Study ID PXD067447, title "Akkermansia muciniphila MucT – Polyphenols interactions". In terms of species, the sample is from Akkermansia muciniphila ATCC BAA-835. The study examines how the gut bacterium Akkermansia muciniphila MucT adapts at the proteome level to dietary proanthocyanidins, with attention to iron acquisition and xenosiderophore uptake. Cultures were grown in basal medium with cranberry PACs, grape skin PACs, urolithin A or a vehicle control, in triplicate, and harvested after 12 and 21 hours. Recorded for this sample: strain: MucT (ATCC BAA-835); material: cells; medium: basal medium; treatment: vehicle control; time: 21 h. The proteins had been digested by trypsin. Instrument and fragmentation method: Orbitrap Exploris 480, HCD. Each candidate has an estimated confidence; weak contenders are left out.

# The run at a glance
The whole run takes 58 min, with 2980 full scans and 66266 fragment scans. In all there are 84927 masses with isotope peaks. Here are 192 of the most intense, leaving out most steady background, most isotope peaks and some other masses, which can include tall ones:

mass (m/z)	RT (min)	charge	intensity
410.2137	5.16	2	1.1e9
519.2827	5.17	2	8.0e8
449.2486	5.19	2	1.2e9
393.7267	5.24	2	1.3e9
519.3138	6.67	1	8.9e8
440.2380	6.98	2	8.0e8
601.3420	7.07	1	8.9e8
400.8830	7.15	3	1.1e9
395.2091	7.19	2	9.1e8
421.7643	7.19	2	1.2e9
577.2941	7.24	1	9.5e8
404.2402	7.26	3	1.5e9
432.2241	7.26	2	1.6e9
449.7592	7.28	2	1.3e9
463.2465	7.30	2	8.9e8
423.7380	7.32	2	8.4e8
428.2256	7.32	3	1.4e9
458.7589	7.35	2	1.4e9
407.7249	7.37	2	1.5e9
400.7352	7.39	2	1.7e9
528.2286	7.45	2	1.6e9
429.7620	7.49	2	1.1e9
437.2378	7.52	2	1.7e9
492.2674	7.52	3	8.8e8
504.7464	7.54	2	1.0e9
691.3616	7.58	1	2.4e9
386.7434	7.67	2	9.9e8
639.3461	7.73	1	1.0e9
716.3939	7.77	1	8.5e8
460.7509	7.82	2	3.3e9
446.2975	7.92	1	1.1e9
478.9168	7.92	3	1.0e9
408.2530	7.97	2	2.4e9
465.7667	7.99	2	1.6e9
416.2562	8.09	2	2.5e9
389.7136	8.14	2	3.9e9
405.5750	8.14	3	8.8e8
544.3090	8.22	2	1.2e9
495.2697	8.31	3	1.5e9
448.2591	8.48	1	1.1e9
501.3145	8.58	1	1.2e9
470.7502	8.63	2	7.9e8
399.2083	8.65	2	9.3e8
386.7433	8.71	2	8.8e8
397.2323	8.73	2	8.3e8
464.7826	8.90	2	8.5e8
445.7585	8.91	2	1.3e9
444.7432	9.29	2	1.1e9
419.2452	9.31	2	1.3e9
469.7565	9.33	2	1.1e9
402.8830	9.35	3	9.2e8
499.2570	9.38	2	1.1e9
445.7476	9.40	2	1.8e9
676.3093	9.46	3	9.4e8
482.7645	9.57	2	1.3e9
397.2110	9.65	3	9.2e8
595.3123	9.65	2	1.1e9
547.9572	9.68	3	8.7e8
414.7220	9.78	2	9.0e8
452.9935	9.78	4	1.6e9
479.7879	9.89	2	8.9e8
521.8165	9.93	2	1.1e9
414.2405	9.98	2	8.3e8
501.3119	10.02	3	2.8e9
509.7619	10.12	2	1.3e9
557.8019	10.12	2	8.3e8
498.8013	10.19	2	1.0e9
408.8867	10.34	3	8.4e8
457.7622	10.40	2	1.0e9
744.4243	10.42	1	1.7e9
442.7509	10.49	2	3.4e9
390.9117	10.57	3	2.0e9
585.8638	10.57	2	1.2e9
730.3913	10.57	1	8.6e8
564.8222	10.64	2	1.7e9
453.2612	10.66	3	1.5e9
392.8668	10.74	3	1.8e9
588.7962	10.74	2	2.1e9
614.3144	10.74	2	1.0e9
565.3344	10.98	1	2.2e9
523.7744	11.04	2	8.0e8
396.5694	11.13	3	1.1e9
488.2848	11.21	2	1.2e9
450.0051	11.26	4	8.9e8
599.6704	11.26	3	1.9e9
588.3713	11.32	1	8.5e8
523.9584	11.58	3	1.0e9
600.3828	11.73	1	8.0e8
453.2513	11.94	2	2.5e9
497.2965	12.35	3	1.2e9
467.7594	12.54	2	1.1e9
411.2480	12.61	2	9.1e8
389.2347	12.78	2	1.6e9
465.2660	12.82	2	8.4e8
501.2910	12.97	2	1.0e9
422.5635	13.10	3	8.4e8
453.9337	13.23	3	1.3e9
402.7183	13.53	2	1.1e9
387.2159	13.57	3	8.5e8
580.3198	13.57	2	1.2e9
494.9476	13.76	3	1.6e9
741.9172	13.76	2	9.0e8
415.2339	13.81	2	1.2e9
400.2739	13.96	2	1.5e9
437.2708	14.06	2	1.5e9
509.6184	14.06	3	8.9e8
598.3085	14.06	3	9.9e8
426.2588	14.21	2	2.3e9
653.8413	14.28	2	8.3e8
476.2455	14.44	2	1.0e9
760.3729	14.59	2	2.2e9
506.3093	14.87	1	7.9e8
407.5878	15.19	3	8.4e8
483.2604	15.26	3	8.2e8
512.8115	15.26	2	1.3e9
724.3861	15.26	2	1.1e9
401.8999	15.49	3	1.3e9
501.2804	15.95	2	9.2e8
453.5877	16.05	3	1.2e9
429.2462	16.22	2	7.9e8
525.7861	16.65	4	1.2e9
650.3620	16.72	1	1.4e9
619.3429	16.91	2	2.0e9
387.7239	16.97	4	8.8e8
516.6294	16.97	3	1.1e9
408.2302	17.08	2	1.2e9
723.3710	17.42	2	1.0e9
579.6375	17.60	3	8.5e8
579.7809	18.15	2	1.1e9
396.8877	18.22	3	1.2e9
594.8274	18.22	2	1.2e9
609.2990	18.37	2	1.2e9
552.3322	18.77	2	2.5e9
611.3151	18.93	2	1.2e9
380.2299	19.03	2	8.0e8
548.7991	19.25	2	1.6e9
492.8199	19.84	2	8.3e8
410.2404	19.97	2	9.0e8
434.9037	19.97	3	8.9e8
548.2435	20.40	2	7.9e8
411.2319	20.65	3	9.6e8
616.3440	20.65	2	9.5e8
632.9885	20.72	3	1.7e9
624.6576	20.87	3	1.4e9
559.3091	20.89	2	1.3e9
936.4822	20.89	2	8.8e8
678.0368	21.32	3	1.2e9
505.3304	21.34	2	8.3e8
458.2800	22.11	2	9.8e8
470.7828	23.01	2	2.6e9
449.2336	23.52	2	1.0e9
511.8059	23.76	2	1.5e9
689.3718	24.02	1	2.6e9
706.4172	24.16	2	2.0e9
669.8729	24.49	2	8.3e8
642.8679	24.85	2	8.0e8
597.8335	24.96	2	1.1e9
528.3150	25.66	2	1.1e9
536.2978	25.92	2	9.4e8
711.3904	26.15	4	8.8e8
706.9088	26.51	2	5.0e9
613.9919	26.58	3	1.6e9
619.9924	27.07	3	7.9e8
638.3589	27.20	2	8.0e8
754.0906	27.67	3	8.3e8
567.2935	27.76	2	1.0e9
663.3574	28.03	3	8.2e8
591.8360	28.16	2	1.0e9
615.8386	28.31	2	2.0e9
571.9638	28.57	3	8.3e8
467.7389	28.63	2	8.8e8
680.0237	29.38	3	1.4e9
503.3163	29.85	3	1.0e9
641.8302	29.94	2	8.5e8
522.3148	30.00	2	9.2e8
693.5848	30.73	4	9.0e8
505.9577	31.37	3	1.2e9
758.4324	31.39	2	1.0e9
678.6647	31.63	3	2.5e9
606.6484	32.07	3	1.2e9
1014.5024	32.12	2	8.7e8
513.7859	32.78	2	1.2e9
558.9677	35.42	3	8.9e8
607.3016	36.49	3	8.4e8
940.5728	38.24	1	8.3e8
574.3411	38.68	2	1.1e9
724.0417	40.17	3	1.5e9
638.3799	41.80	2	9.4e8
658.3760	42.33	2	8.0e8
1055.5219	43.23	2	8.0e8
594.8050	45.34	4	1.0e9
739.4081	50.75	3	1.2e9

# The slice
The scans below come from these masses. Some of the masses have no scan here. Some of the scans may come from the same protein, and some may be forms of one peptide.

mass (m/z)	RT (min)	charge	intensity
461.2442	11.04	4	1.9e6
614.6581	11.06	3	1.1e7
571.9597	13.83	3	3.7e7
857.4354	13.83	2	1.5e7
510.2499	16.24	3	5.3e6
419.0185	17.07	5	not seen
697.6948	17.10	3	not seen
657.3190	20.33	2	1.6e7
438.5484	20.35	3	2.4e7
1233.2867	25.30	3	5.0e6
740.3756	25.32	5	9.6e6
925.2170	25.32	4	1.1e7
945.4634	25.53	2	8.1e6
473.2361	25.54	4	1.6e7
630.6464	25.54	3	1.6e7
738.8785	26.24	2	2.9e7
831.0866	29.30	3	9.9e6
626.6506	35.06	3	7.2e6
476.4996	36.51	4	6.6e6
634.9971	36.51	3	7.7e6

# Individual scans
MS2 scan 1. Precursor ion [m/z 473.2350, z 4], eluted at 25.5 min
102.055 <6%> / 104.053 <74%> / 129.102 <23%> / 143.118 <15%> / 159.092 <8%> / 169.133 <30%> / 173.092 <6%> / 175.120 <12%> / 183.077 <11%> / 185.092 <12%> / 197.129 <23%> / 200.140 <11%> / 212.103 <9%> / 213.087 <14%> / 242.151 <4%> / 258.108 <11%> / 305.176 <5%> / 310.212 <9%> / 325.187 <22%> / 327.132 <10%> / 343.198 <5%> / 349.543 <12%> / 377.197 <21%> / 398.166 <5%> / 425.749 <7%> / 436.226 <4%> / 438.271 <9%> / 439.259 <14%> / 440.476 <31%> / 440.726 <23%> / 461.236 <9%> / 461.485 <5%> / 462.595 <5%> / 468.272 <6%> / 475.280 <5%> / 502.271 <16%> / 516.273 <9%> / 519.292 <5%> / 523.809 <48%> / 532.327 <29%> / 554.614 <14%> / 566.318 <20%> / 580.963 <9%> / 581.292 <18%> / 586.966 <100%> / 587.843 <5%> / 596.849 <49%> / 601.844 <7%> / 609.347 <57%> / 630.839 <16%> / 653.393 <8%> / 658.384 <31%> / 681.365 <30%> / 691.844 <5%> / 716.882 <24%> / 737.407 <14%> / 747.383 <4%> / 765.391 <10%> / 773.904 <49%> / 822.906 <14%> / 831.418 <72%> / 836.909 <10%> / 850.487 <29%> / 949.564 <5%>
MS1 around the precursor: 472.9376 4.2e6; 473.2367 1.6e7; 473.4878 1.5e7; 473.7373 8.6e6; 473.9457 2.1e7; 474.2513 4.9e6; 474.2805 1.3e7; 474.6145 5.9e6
Ions assigned: 175.120 = y1 +R | 377.197 = y3 +AM | 502.271 = y8 2+ | 566.318 = y9 2+ +K | 630.839 = y10 2+ +E | 681.365 = y11 2+ +T | 716.882 = y12 2+ +A | 773.904 = y13 2+ +N | 516.273 = y13 3+ | 831.418 = y14 2+ +D | 554.614 = y14 3+ | 586.966 = y15 3+ +P | 440.476 = y15 4+ | 765.391 = y13-NH3 2+ | 822.906 = y14-NH3 2+ | 173.092 = internal-AT | 185.092 = internal-PD-CO | 213.087 = internal-PD | 327.132 = internal-PDN | 398.166 = internal-PDNA | 102.055 = imm(E) | 104.053 = imm(M) | 440.726 = y15 4+ isotope
Candidate sequences:
1) MPDNATEKIRELDAMR (confidence 99%)
Protein: Catalase (Amuc_2070, B2UPA8)
Further peaks fit a co-eluting peptide: EAGIPVLQPHSLR (3+), giving 258.108 = b3 | 609.347 = y5 | 737.407 = y6 | 850.487 = y7 | 949.564 = y8

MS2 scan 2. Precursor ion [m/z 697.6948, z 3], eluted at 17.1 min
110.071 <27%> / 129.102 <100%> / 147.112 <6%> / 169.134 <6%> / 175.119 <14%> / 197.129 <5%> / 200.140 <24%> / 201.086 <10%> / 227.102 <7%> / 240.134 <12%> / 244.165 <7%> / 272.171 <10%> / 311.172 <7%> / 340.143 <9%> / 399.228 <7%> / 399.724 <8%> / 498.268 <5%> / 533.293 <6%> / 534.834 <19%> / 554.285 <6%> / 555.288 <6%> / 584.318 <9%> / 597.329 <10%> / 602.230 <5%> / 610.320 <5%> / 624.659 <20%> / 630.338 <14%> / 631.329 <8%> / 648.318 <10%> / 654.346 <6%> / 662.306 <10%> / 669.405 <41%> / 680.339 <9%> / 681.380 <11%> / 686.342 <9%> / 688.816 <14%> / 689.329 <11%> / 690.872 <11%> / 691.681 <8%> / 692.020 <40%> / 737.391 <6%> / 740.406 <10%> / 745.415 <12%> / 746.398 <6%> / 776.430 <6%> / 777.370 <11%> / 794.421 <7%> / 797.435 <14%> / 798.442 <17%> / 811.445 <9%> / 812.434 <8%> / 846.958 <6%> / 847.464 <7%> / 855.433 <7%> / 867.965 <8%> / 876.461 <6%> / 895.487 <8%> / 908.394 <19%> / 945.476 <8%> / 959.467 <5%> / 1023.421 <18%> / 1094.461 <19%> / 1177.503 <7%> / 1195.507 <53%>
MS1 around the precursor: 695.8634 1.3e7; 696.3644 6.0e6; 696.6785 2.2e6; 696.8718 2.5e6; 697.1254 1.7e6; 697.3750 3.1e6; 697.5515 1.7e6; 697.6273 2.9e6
Ions assigned: 175.119 = y1 +R | 681.380 = y11 2+ | 745.415 = y12 2+ +Q | 876.461 = y14 2+ +FD | 340.143 = b3 +MAH | 602.230 = b5 +FD | 794.421 = y13-NH3 2+ | 867.965 = y14-NH3 2+ | 691.681 = parent-H2O 3+ | 692.020 = parent-NH3 3+ | 110.071 = imm(H)
Candidate sequences:
1) MAHFDQERIPERVVHAR (confidence 90%)
Protein: Catalase (Amuc_2070, B2UPA8)

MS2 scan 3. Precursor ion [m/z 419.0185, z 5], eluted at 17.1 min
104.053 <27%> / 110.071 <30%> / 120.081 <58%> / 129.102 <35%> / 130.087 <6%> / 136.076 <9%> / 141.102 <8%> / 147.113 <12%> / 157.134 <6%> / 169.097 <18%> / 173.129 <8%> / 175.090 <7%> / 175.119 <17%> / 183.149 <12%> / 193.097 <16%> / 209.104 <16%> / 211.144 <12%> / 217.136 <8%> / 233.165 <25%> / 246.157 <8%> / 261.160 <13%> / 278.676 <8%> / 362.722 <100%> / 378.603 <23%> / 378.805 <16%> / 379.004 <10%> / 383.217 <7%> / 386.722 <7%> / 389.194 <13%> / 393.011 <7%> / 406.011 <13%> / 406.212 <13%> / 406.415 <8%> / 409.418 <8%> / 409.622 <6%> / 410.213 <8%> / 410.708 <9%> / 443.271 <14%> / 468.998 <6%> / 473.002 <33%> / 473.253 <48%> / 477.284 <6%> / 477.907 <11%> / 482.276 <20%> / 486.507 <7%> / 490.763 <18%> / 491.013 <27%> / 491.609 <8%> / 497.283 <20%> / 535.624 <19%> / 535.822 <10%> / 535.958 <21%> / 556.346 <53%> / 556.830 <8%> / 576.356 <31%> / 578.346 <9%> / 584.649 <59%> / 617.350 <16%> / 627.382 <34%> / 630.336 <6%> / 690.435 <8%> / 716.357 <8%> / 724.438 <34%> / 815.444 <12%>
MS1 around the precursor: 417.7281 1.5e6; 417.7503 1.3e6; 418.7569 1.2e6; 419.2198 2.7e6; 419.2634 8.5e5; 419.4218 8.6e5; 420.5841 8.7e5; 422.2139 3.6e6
Ions assigned: 175.119 = y1 +R | 246.157 = y2 +A | 383.217 = y3 +H | 482.276 = y4 +V | 497.283 = y12 3+ | 535.624 = y13 3+ +D | 584.649 = y14 3+ +F | 630.336 = y15 3+ +H | 378.603 = y15 5+ | 175.090 = a2 | 104.053 = imm(M) | 110.071 = imm(H) | 120.081 = imm(F) | 378.805 = y15 5+ isotope | 379.004 = y15 5+ 2nd isotope | 535.958 = y13 3+ isotope
Candidate sequences:
1) MAHFDQERIPERVVHAR (confidence 98%)
Protein: Catalase (Amuc_2070, B2UPA8)

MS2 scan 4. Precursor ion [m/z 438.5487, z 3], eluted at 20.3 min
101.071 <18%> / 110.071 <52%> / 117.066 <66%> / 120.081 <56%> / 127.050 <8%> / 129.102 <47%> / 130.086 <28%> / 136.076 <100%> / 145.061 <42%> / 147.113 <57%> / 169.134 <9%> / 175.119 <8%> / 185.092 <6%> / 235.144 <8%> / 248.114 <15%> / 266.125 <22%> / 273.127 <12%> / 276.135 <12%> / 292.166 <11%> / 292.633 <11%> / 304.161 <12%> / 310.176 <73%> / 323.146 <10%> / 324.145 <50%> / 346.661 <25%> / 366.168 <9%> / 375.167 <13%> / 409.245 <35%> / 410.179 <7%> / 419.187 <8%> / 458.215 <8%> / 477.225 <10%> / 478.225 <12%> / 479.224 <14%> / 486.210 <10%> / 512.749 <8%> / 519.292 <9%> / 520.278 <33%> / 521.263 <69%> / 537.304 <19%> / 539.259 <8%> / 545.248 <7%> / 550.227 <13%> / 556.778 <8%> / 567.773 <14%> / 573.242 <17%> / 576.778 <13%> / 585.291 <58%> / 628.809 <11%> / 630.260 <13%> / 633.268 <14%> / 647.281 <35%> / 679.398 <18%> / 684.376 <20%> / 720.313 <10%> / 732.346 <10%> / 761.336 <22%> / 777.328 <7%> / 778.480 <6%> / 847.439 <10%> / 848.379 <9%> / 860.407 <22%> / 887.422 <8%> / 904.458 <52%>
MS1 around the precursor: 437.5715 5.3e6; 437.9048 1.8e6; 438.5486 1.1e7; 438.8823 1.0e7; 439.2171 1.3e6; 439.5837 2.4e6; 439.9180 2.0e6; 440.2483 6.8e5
Ions assigned: 147.113 = y1 +K | 310.176 = y2 +Y | 409.245 = y3 +V | 537.304 = y4 +Q | 684.376 = y5 +F | 847.439 = y6 +Y | 904.458 = y7 +G | 521.263 = y8 2+ +H | 556.778 = y9 2+ +A | 585.291 = y10 2+ +G | 628.809 = y11 2+ +S | 145.061 = b2 +GS | 410.179 = b5 +GAH | 630.260 = b7 +GY | 777.328 = b8 +F | 129.102 = y1-H2O | 130.086 = y1-NH3 | 292.166 = y2-H2O | 519.292 = y4-H2O | 520.278 = y4-NH3 | 512.749 = y8-NH3 2+ | 576.778 = y10-NH3 2+ | 127.050 = b2-H2O | 117.066 = a2 | 266.125 = internal-GAH | 276.135 = internal-FQ | 323.146 = internal-GAHG | 101.071 = imm(Q) | 110.071 = imm(H) | 120.081 = imm(F) | 136.076 = imm(Y)
Candidate sequences:
1) GSGAHGYFQVYK (confidence 99%)
Protein: Catalase (Amuc_2070, B2UPA8)

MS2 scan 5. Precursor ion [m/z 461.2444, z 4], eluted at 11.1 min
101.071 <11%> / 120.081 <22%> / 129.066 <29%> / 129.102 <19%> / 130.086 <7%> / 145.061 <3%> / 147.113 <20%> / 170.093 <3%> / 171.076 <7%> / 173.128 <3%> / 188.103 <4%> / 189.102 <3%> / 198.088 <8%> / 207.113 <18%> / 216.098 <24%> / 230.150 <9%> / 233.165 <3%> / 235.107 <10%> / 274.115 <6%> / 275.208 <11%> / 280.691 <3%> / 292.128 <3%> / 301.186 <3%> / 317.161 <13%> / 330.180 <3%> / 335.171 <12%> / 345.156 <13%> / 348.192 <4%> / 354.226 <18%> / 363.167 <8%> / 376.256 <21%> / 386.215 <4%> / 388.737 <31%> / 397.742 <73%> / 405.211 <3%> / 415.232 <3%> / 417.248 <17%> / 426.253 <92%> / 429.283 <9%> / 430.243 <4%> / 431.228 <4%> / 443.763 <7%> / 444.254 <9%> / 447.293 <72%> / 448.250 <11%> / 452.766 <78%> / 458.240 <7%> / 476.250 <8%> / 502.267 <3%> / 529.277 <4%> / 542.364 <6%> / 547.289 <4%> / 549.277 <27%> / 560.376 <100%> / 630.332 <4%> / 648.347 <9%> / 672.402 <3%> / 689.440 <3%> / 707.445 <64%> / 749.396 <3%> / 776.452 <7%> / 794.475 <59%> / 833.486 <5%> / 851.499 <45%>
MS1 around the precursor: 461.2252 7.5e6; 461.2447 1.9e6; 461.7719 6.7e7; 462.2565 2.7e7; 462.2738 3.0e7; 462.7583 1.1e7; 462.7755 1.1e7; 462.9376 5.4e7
Ions assigned: 147.113 = y1 +K | 415.232 = y4 +PNG | 330.180 = y6 2+ +PF | 129.102 = b2 2+ +KK | 130.086 = y1-NH3 | 233.165 = b4-NH3 2+ | 120.081 = imm(F)
Candidate sequences:
1) KKKPPMEDSAAPFPNGK (confidence 90%)
Protein: Catalase (Amuc_2070, B2UPA8)
Further peaks fit a co-eluting peptide: AGSFLATKK (2+), giving 129.066 = b2 | 216.098 = b3 | 275.208 = y2 | 363.167 = b4 | 376.256 = y3 | 447.293 = y4 | 476.250 = b5 | 547.289 = b6 | 560.376 = y5 | 707.445 = y6 | 794.475 = y7 | 851.499 = y8

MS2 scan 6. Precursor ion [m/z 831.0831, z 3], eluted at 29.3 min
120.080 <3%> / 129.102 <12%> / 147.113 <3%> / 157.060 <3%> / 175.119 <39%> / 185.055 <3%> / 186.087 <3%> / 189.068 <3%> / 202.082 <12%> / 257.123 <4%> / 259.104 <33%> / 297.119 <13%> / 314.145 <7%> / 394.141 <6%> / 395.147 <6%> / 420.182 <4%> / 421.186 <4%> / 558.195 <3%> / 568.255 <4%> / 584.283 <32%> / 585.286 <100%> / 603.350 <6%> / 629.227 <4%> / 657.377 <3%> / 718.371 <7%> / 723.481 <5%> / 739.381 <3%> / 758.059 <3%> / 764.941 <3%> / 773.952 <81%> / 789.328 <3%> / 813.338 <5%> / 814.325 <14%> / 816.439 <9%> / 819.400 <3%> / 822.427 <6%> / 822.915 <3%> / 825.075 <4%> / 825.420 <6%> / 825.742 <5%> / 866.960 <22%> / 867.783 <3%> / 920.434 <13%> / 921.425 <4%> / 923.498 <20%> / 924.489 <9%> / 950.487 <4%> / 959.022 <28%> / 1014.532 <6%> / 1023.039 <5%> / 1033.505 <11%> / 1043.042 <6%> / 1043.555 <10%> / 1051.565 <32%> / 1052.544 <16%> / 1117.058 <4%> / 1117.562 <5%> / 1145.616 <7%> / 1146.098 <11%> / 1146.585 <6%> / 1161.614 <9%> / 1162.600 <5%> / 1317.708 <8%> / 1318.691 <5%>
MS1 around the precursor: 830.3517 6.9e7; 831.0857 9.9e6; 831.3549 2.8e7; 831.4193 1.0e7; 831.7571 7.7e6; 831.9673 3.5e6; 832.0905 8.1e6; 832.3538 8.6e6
Ions assigned: 147.113 = y1 +K | 603.350 = y5 | 718.371 = y6 +D | 920.434 = y8 +SD | 1033.505 = y9 +I | 1161.614 = y10 +K | 1317.708 = y12 +GV | 816.439 = y15 2+ +SNL | 866.960 = y16 2+ +T | 923.498 = y17 2+ +L | 959.022 = y18 2+ +A | 1023.039 = y19 2+ +Q | 1051.565 = y20 2+ +G | 1117.058 = y21 2+ +M | 202.082 = b2 +SN | 259.104 = b3 +G | 129.102 = y1-H2O | 950.487 = y18-NH3 2+ | 1014.532 = y19-NH3 2+ | 1043.042 = y20-NH3 2+ | 185.055 = b2-NH3 | 558.195 = b6-NH3 | 629.227 = b7-NH3 | 825.075 = parent-H2O 3+ | 825.420 = parent-NH3 3+ | 257.123 = internal-GQA | 1117.562 = y21 2+ isotope
Candidate sequences:
1) SNGMGQALTSNLGVKISDDQNTLK (confidence 90%)
Protein: Catalase (Amuc_2070, B2UPA8)

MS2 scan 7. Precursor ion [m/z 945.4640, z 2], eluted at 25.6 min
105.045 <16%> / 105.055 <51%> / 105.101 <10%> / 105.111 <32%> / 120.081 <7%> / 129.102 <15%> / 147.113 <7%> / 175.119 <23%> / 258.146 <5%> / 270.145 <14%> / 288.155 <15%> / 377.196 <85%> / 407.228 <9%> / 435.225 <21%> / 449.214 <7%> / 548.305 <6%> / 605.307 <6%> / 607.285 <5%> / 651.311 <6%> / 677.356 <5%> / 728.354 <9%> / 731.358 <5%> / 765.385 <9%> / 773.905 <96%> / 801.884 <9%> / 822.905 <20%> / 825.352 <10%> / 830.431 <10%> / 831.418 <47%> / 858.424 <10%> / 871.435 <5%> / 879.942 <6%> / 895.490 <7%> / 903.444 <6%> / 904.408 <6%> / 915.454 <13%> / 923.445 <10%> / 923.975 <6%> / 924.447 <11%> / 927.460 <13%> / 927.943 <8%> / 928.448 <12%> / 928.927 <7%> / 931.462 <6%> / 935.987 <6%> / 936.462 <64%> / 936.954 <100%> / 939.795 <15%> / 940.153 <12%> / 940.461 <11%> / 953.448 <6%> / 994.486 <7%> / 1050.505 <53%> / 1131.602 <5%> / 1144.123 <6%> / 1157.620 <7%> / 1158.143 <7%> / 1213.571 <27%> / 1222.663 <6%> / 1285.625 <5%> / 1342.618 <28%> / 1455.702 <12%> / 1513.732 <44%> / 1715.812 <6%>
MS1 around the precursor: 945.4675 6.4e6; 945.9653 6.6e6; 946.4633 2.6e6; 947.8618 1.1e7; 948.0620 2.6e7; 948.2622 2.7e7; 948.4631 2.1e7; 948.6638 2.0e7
The same neutral mass as scan 1, in a different charge state and at about the same time. Recurring here: scan 1's y1, y3, y13 2+ and y14 2+.
Ions assigned: 175.119 = y1 +R | 377.196 = y3 +AM | 605.307 = y5 +LD | 773.905 = y13 2+ | 831.418 = y14 2+ +D | 879.942 = y15 2+ +P | 1285.625 = b11 | 1513.732 = b13 +LD | 1715.812 = b15 +AM | 765.385 = y13-NH3 2+ | 822.905 = y14-NH3 2+ | 871.435 = y15-NH3 2+ | 936.462 = parent-H2O 2+ | 936.954 = parent-NH3 2+ | 258.146 = internal-EK
Candidate sequences:
1) MPDNATEKIRELDAMR (confidence 90%)
Protein: Catalase (Amuc_2070, B2UPA8)

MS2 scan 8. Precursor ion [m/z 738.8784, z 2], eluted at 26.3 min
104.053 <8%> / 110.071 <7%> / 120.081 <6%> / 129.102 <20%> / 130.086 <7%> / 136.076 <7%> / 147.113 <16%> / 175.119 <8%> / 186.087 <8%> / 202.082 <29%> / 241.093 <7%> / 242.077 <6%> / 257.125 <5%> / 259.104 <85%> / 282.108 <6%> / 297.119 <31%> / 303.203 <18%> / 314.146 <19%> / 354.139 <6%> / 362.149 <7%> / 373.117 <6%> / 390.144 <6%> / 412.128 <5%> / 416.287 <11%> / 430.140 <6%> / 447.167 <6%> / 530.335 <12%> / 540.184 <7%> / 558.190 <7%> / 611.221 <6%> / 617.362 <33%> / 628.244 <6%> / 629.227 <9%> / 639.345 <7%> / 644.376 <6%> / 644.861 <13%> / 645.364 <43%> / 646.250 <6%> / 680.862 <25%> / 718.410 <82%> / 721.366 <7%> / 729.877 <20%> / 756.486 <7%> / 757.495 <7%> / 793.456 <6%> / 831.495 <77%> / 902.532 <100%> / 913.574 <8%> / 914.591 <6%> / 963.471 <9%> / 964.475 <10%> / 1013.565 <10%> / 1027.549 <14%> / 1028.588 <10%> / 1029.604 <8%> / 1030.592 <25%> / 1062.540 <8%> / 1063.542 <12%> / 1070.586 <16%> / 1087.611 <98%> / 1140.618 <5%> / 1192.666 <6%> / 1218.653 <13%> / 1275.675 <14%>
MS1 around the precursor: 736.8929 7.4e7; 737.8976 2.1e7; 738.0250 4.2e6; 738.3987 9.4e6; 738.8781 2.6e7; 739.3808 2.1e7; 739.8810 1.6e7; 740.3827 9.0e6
Against scan 6, this peptide measures about 1014.49 Da lighter. Shared peaks include that scan's b2, b3 and y1.
Ions assigned: 147.113 = y1 +K | 303.203 = y3 +GV | 416.287 = y4 +L | 530.335 = y5 +N | 617.362 = y6 +S | 718.410 = y7 +T | 831.495 = y8 +L | 902.532 = y9 +A | 1030.592 = y10 +Q | 1087.611 = y11 +G | 1218.653 = y12 +M | 1275.675 = y13 +G | 202.082 = b2 +SN | 259.104 = b3 +G | 390.144 = b4 +M | 447.167 = b5 +G | 129.102 = y1-H2O | 130.086 = y1-NH3 | 1013.565 = y10-NH3 | 1070.586 = y11-NH3 | 241.093 = b3-H2O | 242.077 = b3-NH3 | 373.117 = b4-NH3 | 430.140 = b5-NH3 | 362.149 = a4 | 729.877 = parent-H2O 2+ | 186.087 = internal-GQ | 257.125 = internal-GQA | 104.053 = imm(M)
Candidate sequences:
1) SNGMGQALTSNLGVK (confidence 99%)
Protein: Catalase (Amuc_2070, B2UPA8)

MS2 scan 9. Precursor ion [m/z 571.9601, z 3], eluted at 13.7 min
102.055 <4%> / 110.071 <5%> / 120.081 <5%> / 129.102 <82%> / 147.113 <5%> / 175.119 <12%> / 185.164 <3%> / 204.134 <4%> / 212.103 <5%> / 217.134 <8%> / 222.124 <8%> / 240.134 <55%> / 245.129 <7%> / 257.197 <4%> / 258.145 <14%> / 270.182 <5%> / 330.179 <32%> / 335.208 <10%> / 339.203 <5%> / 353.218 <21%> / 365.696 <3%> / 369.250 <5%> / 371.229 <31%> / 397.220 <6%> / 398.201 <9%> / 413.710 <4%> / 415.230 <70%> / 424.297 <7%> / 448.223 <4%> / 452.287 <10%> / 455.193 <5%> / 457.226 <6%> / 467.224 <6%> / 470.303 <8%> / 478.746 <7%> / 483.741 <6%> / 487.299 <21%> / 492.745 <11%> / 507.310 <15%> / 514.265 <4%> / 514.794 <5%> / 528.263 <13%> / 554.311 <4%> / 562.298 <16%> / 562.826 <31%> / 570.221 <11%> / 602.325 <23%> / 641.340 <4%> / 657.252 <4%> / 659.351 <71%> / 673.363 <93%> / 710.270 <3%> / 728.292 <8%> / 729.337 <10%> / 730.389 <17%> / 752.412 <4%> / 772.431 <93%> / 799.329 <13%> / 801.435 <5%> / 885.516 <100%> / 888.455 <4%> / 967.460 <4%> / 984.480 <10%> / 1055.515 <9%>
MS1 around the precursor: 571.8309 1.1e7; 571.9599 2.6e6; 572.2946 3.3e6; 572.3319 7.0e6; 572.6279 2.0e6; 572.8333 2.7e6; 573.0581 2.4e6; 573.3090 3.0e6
Against scan 5, this peptide measures about 128.09 Da lighter. The peaks in common include that scan's b2 2+, y1, y4 and y6 2+.
Ions assigned: 147.113 = y1 +K | 204.134 = y2 +G | 415.230 = y4 +PN | 562.298 = y5 +F | 659.351 = y6 +P | 330.179 = y6 2+ | 730.389 = y7 +A | 365.696 = y7 2+ | 888.455 = y9 +SA | 729.337 = y14 2+ | 257.197 = b2 +KK | 129.102 = b2 2+ | 413.710 = b7 2+ | 457.226 = b8 2+ +S | 984.480 = b9 +A | 492.745 = b9 2+ | 1055.515 = b10 +A | 528.263 = b10 2+ | 397.220 = y4-H2O | 398.201 = y4-NH3 | 448.223 = b8-H2O 2+ | 967.460 = b9-NH3 | 483.741 = b9-H2O 2+ | 240.134 = internal-AAP | 455.193 = internal-PPME | 570.221 = internal-PPMED | 657.252 = internal-PPMEDS | 102.055 = imm(E) | 120.081 = imm(F)
Candidate sequences:
1) KKPPMEDSAAPFPNGK (confidence 99%)
Protein: Catalase (Amuc_2070, B2UPA8)
Further peaks fit a co-eluting peptide: EKLVADNVVR (2+), giving 175.119 = y1 | 258.145 = b2 | 371.229 = b3 | 487.299 = y4 | 602.325 = y5 | 673.363 = y6 | 772.431 = y7 | 885.516 = y8

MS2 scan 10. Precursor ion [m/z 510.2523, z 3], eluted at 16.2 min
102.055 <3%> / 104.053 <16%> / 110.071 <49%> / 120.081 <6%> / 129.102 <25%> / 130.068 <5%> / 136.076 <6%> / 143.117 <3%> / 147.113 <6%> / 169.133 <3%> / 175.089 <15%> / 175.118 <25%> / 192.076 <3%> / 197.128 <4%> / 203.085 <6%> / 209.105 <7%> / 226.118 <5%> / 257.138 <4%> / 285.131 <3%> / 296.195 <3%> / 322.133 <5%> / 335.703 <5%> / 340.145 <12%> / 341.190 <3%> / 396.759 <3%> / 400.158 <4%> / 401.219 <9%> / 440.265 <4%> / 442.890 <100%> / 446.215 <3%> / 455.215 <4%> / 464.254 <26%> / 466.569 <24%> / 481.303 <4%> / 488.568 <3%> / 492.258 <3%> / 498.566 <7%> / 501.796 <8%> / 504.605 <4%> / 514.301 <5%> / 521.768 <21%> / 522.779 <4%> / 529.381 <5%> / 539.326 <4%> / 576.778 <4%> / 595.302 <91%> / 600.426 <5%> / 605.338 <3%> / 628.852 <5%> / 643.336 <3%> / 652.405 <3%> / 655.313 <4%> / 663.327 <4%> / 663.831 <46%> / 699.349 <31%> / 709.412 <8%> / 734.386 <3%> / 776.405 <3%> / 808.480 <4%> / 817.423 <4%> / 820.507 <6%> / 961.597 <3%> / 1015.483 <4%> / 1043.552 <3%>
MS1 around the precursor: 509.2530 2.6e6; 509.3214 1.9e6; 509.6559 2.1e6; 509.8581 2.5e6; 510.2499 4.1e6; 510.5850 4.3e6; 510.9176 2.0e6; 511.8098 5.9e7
Relative to scan 2, the neutral mass is about 562.33 Da lighter. The peaks in common include that scan's b3 and y1. Shifted by that mass, divided by the ion's charge: scan 2's y12 2+ to 464.254 (y7 2+ here), y14 2+ to 595.302 (y9 2+ here).
Ions assigned: 175.118 = y1 +R | 401.219 = y3 +PE | 514.301 = y4 +I | 335.703 = y5 2+ +R | 464.254 = y7 2+ +QE | 521.768 = y8 2+ +D | 595.302 = y9 2+ +F | 663.831 = y10 2+ +H | 442.890 = y10 3+ | 699.349 = y11 2+ +A | 466.569 = y11 3+ | 203.085 = b2 +MA | 340.145 = b3 +H | 655.313 = y10-NH3 2+ | 322.133 = b3-H2O | 175.089 = a2 | 209.105 = internal-AH | 400.158 = internal-HFD | 102.055 = imm(E) | 104.053 = imm(M) | 110.071 = imm(H) | 120.081 = imm(F)
Candidate sequences:
1) MAHFDQERIPER (confidence 99%)
Protein: Catalase (Amuc_2070, B2UPA8)

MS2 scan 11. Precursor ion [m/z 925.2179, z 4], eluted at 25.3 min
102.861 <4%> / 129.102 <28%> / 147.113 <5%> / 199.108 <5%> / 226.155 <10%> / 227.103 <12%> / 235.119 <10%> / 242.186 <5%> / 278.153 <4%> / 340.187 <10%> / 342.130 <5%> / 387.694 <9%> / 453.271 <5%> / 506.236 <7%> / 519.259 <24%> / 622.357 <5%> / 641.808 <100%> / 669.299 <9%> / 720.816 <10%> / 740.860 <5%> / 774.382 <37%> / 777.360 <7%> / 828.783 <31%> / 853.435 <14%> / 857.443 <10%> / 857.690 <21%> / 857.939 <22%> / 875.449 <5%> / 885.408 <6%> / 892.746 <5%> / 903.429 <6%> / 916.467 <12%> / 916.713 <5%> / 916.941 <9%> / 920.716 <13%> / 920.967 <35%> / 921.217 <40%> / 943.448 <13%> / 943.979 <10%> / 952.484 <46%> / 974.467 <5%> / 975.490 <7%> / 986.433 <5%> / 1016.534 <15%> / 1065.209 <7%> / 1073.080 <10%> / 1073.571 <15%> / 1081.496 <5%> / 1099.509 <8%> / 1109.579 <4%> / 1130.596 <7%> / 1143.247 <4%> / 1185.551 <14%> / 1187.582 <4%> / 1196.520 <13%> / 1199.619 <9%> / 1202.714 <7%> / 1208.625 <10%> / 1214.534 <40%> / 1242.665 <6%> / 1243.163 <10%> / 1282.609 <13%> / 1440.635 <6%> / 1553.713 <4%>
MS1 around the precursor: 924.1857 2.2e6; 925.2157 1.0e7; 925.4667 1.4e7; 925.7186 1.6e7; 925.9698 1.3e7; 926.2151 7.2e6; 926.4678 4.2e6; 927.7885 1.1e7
Ions assigned: 147.113 = y1 +K | 278.153 = y2 +M | 519.259 = y5 +PGS | 774.382 = y8 +PSA | 387.694 = y8 2+ | 903.429 = y9 +E | 974.467 = y10 +A | 1185.551 = y12 +PN | 1282.609 = y13 +P | 641.808 = y13 2+ | 740.860 = y15 2+ +PT | 853.435 = y17 2+ +PK | 952.484 = y19 2+ +PT | 1016.534 = y20 2+ +K | 1073.080 = y21 2+ +I | 1242.665 = y24 2+ +PEL | 828.783 = y24 3+ | 857.443 = y32 4+ | 506.236 = b5 | 669.299 = b6 +Y | 986.433 = b9 +TDT | 1099.509 = b10 +I | 1214.534 = b11 +D | 1440.635 = b13 +PE | 720.816 = b13 2+ | 1553.713 = b14 +L | 777.360 = b14 2+ | 1109.579 = b20 2+ | 1208.625 = b22 2+ +PT | 975.490 = b27 3+ | 129.102 = y1-H2O | 885.408 = y9-H2O | 943.979 = y19-NH3 2+ | 1081.496 = b10-H2O | 1196.520 = b11-H2O | 1199.619 = b22-H2O 2+ | 920.716 = parent-H2O 4+ | 920.967 = parent-NH3 4+ | 199.108 = internal-PT | 226.155 = internal-KP | 227.103 = internal-PE | 235.119 = internal-PH | 242.186 = internal-IK | 340.187 = internal-PEL | 342.130 = internal-DPE | 453.271 = internal-PELI | 622.357 = internal-PTPKPT | 857.690 = y32 4+ isotope | 857.939 = y32 4+ 2nd isotope | 921.217 = parent-NH3 4+ isotope | 1243.163 = y24 2+ isotope
Candidate sequences:
1) EAAPHYTDTIDPELIKPTPKPTPPNAEPSAPGSMK (confidence 99%)
Protein: Catalase (Amuc_2070, B2UPA8)

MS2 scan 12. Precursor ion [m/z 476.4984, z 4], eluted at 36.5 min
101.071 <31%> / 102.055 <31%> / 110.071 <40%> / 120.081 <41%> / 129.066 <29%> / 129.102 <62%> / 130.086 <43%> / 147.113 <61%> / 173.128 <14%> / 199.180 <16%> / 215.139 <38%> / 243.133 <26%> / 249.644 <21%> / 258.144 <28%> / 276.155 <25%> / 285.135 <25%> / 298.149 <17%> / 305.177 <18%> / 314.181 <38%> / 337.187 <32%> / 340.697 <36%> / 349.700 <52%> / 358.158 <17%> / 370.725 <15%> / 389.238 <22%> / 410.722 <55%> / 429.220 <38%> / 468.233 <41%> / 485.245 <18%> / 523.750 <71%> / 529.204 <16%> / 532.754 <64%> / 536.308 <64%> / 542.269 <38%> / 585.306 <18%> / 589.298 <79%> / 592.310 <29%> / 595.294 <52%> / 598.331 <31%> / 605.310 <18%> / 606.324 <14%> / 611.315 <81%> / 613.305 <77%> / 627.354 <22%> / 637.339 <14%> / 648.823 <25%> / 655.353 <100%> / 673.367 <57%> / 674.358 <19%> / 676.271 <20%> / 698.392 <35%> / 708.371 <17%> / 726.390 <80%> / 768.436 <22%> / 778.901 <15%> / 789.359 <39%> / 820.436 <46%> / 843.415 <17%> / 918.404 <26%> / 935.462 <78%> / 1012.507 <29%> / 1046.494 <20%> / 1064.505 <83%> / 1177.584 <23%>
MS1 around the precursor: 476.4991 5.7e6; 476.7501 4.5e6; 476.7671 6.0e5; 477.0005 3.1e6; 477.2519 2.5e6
Ions assigned: 147.113 = y1 +K | 276.155 = y2 +E | 389.238 = y3 +L | 536.308 = y4 +F | 673.367 = y5 +H | 337.187 = y5 2+ | 820.436 = y6 +F | 410.722 = y6 2+ | 935.462 = y7 +D | 468.233 = y7 2+ | 1064.505 = y8 +E | 532.754 = y8 2+ | 1177.584 = y9 +L | 589.298 = y9 2+ | 592.310 = y15 3+ | 611.315 = y16 3+ +G | 129.066 = b2 +AG | 429.220 = b5 +SRG | 613.305 = b7 +PS | 726.390 = b8 +L | 542.269 = b11 2+ +LED | 129.102 = y1-H2O | 130.086 = y1-NH3 | 258.144 = y2-H2O | 655.353 = y5-H2O | 1046.494 = y8-H2O | 523.750 = y8-H2O 2+ | 595.294 = b7-H2O | 298.149 = b7-H2O 2+ | 101.071 = a2 | 698.392 = a8 | 215.139 = internal-LE-CO | 243.133 = internal-LE | 285.135 = internal-FH | 358.158 = internal-LED | 529.204 = internal-EDFH | 102.055 = imm(E) | 110.071 = imm(H) | 120.081 = imm(F)
Candidate sequences:
1) AGSRGPSLLEDFHFLEK (confidence 99%)
Protein: Catalase (Amuc_2070, B2UPA8)

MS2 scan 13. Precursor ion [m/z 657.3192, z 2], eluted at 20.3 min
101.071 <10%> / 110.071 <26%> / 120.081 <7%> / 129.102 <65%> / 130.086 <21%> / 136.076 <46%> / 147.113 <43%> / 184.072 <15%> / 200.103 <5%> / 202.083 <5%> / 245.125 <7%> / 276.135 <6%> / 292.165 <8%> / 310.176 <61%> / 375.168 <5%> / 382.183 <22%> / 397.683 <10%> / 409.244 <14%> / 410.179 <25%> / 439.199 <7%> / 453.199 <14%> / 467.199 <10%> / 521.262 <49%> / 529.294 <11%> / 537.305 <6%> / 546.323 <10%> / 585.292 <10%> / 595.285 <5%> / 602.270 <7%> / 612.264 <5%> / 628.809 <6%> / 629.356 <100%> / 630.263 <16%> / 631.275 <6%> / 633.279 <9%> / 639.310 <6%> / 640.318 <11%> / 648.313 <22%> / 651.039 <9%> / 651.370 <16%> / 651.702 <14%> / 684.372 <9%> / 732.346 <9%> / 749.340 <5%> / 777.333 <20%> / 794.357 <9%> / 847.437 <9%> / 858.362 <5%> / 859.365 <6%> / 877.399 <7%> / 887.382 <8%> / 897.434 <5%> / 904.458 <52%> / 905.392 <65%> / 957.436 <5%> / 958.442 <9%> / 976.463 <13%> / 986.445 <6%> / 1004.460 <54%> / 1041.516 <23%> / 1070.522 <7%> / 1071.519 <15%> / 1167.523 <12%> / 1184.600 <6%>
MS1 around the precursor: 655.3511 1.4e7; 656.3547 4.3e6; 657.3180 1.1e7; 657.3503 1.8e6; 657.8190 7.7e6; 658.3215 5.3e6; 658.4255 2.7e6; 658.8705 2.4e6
The same neutral mass as scan 4, in a different charge state and at about the same time. Shared peaks include scan 4's y3, y4, y5, y6, y7, y8 2+, y10 2+ and y11 2+.
Ions assigned: 147.113 = y1 +K | 310.176 = y2 +Y | 409.244 = y3 +V | 537.305 = y4 +Q | 684.372 = y5 +F | 847.437 = y6 +Y | 904.458 = y7 +G | 1041.516 = y8 +H | 521.262 = y8 2+ | 585.292 = y10 2+ +GA | 628.809 = y11 2+ +S | 202.083 = b3 +GSG | 410.179 = b5 +AH | 467.199 = b6 +G | 630.263 = b7 +Y | 777.333 = b8 +F | 905.392 = b9 +Q | 453.199 = b9 2+ | 1004.460 = b10 +V | 1167.523 = b11 +Y | 129.102 = y1-H2O | 130.086 = y1-NH3 | 292.165 = y2-H2O | 184.072 = b3-H2O | 887.382 = b9-H2O | 986.445 = b10-H2O | 382.183 = a5 | 602.270 = a7 | 749.340 = a8 | 877.399 = a9 | 976.463 = a10 | 648.313 = parent-H2O 2+ | 276.135 = internal-FQ | 439.199 = internal-YFQ | 101.071 = imm(Q) | 110.071 = imm(H) | 120.081 = imm(F) | 136.076 = imm(Y)
Candidate sequences:
1) GSGAHGYFQVYK (confidence 99%)
Protein: Catalase (Amuc_2070, B2UPA8)

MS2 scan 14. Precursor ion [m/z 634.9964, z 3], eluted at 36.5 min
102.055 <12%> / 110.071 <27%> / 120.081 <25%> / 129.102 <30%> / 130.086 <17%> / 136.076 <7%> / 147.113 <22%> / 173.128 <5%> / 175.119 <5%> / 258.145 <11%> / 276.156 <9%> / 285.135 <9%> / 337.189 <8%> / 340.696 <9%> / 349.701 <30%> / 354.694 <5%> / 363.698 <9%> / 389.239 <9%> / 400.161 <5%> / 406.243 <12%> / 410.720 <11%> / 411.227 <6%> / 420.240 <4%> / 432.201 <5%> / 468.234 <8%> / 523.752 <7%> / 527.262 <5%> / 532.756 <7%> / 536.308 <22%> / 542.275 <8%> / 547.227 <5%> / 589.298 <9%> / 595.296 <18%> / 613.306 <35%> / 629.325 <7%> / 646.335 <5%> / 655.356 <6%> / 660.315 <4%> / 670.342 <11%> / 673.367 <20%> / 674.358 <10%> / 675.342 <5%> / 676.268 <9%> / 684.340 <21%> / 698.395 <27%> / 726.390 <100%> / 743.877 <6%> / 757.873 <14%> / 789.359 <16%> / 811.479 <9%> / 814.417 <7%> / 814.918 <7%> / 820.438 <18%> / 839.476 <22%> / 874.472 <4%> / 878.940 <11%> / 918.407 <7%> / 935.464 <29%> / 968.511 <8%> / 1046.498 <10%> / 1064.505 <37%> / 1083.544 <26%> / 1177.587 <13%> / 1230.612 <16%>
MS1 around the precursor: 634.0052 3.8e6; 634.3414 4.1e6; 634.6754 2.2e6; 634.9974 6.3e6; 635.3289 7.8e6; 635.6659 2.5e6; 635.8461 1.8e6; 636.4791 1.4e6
Same neutral mass as scan 12, at another charge and at about the same time. The peaks in common include scan 12's y6, y6 2+, y7, y7 2+, y8, y8 2+, y9 and y9 2+.
Ions assigned: 147.113 = y1 +K | 276.156 = y2 +E | 389.239 = y3 +L | 536.308 = y4 +F | 673.367 = y5 +H | 337.189 = y5 2+ | 820.438 = y6 +F | 410.720 = y6 2+ | 935.464 = y7 +D | 468.234 = y7 2+ | 1064.505 = y8 +E | 532.756 = y8 2+ | 1177.587 = y9 +L | 589.298 = y9 2+ | 613.306 = b7 | 726.390 = b8 +L | 363.698 = b8 2+ | 839.476 = b9 +L | 420.240 = b9 2+ | 968.511 = b10 +E | 1083.544 = b11 +D | 542.275 = b11 2+ | 1230.612 = b12 +F | 684.340 = b13 2+ +H | 757.873 = b14 2+ +F | 814.417 = b15 2+ +L | 878.940 = b16 2+ +E | 129.102 = y1-H2O | 130.086 = y1-NH3 | 258.145 = y2-H2O | 655.356 = y5-H2O | 1046.498 = y8-H2O | 523.752 = y8-H2O 2+ | 595.296 = b7-H2O | 354.694 = b8-H2O 2+ | 698.395 = a8 | 811.479 = a9 | 629.325 = parent-NH3 3+ | 285.135 = internal-FH | 400.161 = internal-DFH | 432.201 = internal-FHF | 527.262 = internal-HFLE | 547.227 = internal-DFHF | 102.055 = imm(E) | 110.071 = imm(H) | 120.081 = imm(F) | 814.918 = b15 2+ isotope
Candidate sequences:
1) AGSRGPSLLEDFHFLEK (confidence 99%)
Protein: Catalase (Amuc_2070, B2UPA8)

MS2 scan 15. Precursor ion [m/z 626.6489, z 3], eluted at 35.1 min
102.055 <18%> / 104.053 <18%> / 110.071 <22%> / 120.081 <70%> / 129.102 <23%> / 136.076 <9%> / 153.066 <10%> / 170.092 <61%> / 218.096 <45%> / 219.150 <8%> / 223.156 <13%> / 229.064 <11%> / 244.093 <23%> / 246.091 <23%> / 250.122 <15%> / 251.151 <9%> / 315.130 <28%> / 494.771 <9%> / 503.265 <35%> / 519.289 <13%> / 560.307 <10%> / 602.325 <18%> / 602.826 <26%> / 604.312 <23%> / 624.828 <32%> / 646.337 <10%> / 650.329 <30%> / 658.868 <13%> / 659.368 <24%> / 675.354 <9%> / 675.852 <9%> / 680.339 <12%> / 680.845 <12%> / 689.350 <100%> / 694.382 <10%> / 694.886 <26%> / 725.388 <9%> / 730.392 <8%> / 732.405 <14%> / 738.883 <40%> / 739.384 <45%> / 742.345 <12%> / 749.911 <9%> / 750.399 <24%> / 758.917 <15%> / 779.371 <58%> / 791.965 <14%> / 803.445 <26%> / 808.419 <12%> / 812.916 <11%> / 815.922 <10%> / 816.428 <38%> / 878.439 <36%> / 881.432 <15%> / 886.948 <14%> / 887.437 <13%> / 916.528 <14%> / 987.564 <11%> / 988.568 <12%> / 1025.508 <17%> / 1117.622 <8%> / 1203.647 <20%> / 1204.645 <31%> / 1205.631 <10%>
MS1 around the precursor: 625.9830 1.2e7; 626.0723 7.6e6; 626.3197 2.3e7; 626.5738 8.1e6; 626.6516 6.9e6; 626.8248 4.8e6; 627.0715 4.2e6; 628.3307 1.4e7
Ions assigned: 878.439 = y7 | 560.307 = y9 2+ +KI | 624.828 = y10 2+ +E | 675.354 = y11 2+ +T | 102.055 = imm(E) | 104.053 = imm(M) | 675.852 = y11 2+ isotope
Candidate sequences:
1) TPDNTTEKIKDLDTMR (confidence 90%)
Protein: a variant or close relative of Catalase (Amuc_2070, B2UPA8)
Further peaks fit a co-eluting peptide: NMDQAISEALAKTPGVCK (3+), giving 246.091 = b2 | 250.122 = y2 | 503.265 = y5 | 604.312 = y6 | 732.405 = y7 | 803.445 = y8 | 916.528 = y9 | 987.564 = y10 | 1203.647 = y12

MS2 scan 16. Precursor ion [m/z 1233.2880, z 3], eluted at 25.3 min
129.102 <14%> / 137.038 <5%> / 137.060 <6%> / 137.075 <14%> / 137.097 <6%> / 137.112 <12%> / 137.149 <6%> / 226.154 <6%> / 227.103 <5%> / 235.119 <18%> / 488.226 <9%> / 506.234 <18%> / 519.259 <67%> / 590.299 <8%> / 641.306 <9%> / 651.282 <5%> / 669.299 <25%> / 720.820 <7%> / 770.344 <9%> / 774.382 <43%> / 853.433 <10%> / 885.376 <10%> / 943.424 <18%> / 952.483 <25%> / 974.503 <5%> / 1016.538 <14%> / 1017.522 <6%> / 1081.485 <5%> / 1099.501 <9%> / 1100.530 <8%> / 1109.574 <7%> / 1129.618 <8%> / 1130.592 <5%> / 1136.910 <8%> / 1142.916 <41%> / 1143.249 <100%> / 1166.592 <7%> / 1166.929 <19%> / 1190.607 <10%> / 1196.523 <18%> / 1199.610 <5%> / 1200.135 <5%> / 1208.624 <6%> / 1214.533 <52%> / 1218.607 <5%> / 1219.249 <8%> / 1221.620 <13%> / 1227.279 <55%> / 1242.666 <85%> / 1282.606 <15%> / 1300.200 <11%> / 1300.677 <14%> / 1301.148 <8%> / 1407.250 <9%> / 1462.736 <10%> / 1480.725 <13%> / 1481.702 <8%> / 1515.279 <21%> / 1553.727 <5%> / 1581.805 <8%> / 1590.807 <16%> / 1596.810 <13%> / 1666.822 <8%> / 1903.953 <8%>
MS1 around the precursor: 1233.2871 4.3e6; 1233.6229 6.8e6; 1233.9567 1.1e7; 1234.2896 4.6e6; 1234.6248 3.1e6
The same neutral mass as scan 11, in a different charge state and at about the same time. The peaks in common include that scan's b22 2+, y5, y8, y13, y17 2+, y19 2+, y20 2+ and y24 2+.
Ions assigned: 519.259 = y5 | 590.299 = y6 +A | 774.382 = y8 +PS | 1282.606 = y13 | 1480.725 = y15 +PT | 853.433 = y17 2+ +PK | 1903.953 = y19 +PT | 952.483 = y19 2+ | 1016.538 = y20 2+ +K | 1129.618 = y22 2+ +LI | 1242.666 = y24 2+ +PE | 1407.250 = y27 2+ +TID | 1515.279 = y29 2+ +TD | 1596.810 = y30 2+ +Y | 1142.916 = y32 3+ +PH | 1166.592 = y33 3+ +A | 506.234 = b5 | 669.299 = b6 +Y | 770.344 = b7 +T | 885.376 = b8 +D | 1099.501 = b10 +TI | 1214.533 = b11 +D | 720.820 = b13 2+ +PE | 1553.727 = b14 +L | 1666.822 = b15 +I | 1109.574 = b20 2+ | 1208.624 = b22 2+ +PT | 1462.736 = b27 2+ | 129.102 = y1-H2O | 1590.807 = y16-H2O | 488.226 = b5-H2O | 651.282 = b6-H2O | 1081.485 = b10-H2O | 1196.523 = b11-H2O | 1199.610 = b22-H2O 2+ | 1581.805 = b30-NH3 2+ | 641.306 = a6 | 1227.279 = parent-H2O 3+ | 226.154 = internal-KP | 227.103 = internal-PE | 235.119 = internal-PH | 1143.249 = y32 3+ isotope | 1166.929 = y33 3+ isotope
Candidate sequences:
1) EAAPHYTDTIDPELIKPTPKPTPPNAEPSAPGSMK (confidence 90%)
Protein: Catalase (Amuc_2070, B2UPA8)

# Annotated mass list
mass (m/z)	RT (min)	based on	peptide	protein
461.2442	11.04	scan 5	KKKPPMEDSAAPFPNGK	Catalase (B2UPA8)
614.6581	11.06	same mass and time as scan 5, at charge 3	KKKPPMEDSAAPFPNGK	Catalase (B2UPA8)
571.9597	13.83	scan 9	KKPPMEDSAAPFPNGK	Catalase (B2UPA8)
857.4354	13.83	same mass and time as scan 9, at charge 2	KKPPMEDSAAPFPNGK	Catalase (B2UPA8)
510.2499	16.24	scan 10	MAHFDQERIPER	Catalase (B2UPA8)
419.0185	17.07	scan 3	MAHFDQERIPERVVHAR	Catalase (B2UPA8)
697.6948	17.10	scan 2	MAHFDQERIPERVVHAR	Catalase (B2UPA8)
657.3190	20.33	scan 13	GSGAHGYFQVYK	Catalase (B2UPA8)
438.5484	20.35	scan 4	GSGAHGYFQVYK	Catalase (B2UPA8)
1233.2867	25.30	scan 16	EAAPHYTDTIDPELIKPTPKPTPPNAEPSAPGSMK	Catalase (B2UPA8)
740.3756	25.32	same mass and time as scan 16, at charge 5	EAAPHYTDTIDPELIKPTPKPTPPNAEPSAPGSMK	Catalase (B2UPA8)
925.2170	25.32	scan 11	EAAPHYTDTIDPELIKPTPKPTPPNAEPSAPGSMK	Catalase (B2UPA8)
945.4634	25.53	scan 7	MPDNATEKIRELDAMR	Catalase (B2UPA8)
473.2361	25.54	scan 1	MPDNATEKIRELDAMR	Catalase (B2UPA8)
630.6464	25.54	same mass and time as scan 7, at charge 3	MPDNATEKIRELDAMR	Catalase (B2UPA8)
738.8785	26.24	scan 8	SNGMGQALTSNLGVK	Catalase (B2UPA8)
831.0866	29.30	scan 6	SNGMGQALTSNLGVKISDDQNTLK	Catalase (B2UPA8)
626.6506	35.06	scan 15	TPDNTTEKIKDLDTMR	a variant or close relative of Catalase (B2UPA8)
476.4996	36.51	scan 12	AGSRGPSLLEDFHFLEK	Catalase (B2UPA8)
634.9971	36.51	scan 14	AGSRGPSLLEDFHFLEK	Catalase (B2UPA8)

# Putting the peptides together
- Scans 1, 2, 3, 4, 5, 6, 7, 8, 9, 10, 11, 12, 13, 14, 15 and 16: 11 peptides of Catalase (Amuc_2070, B2UPA8) or of its close relatives.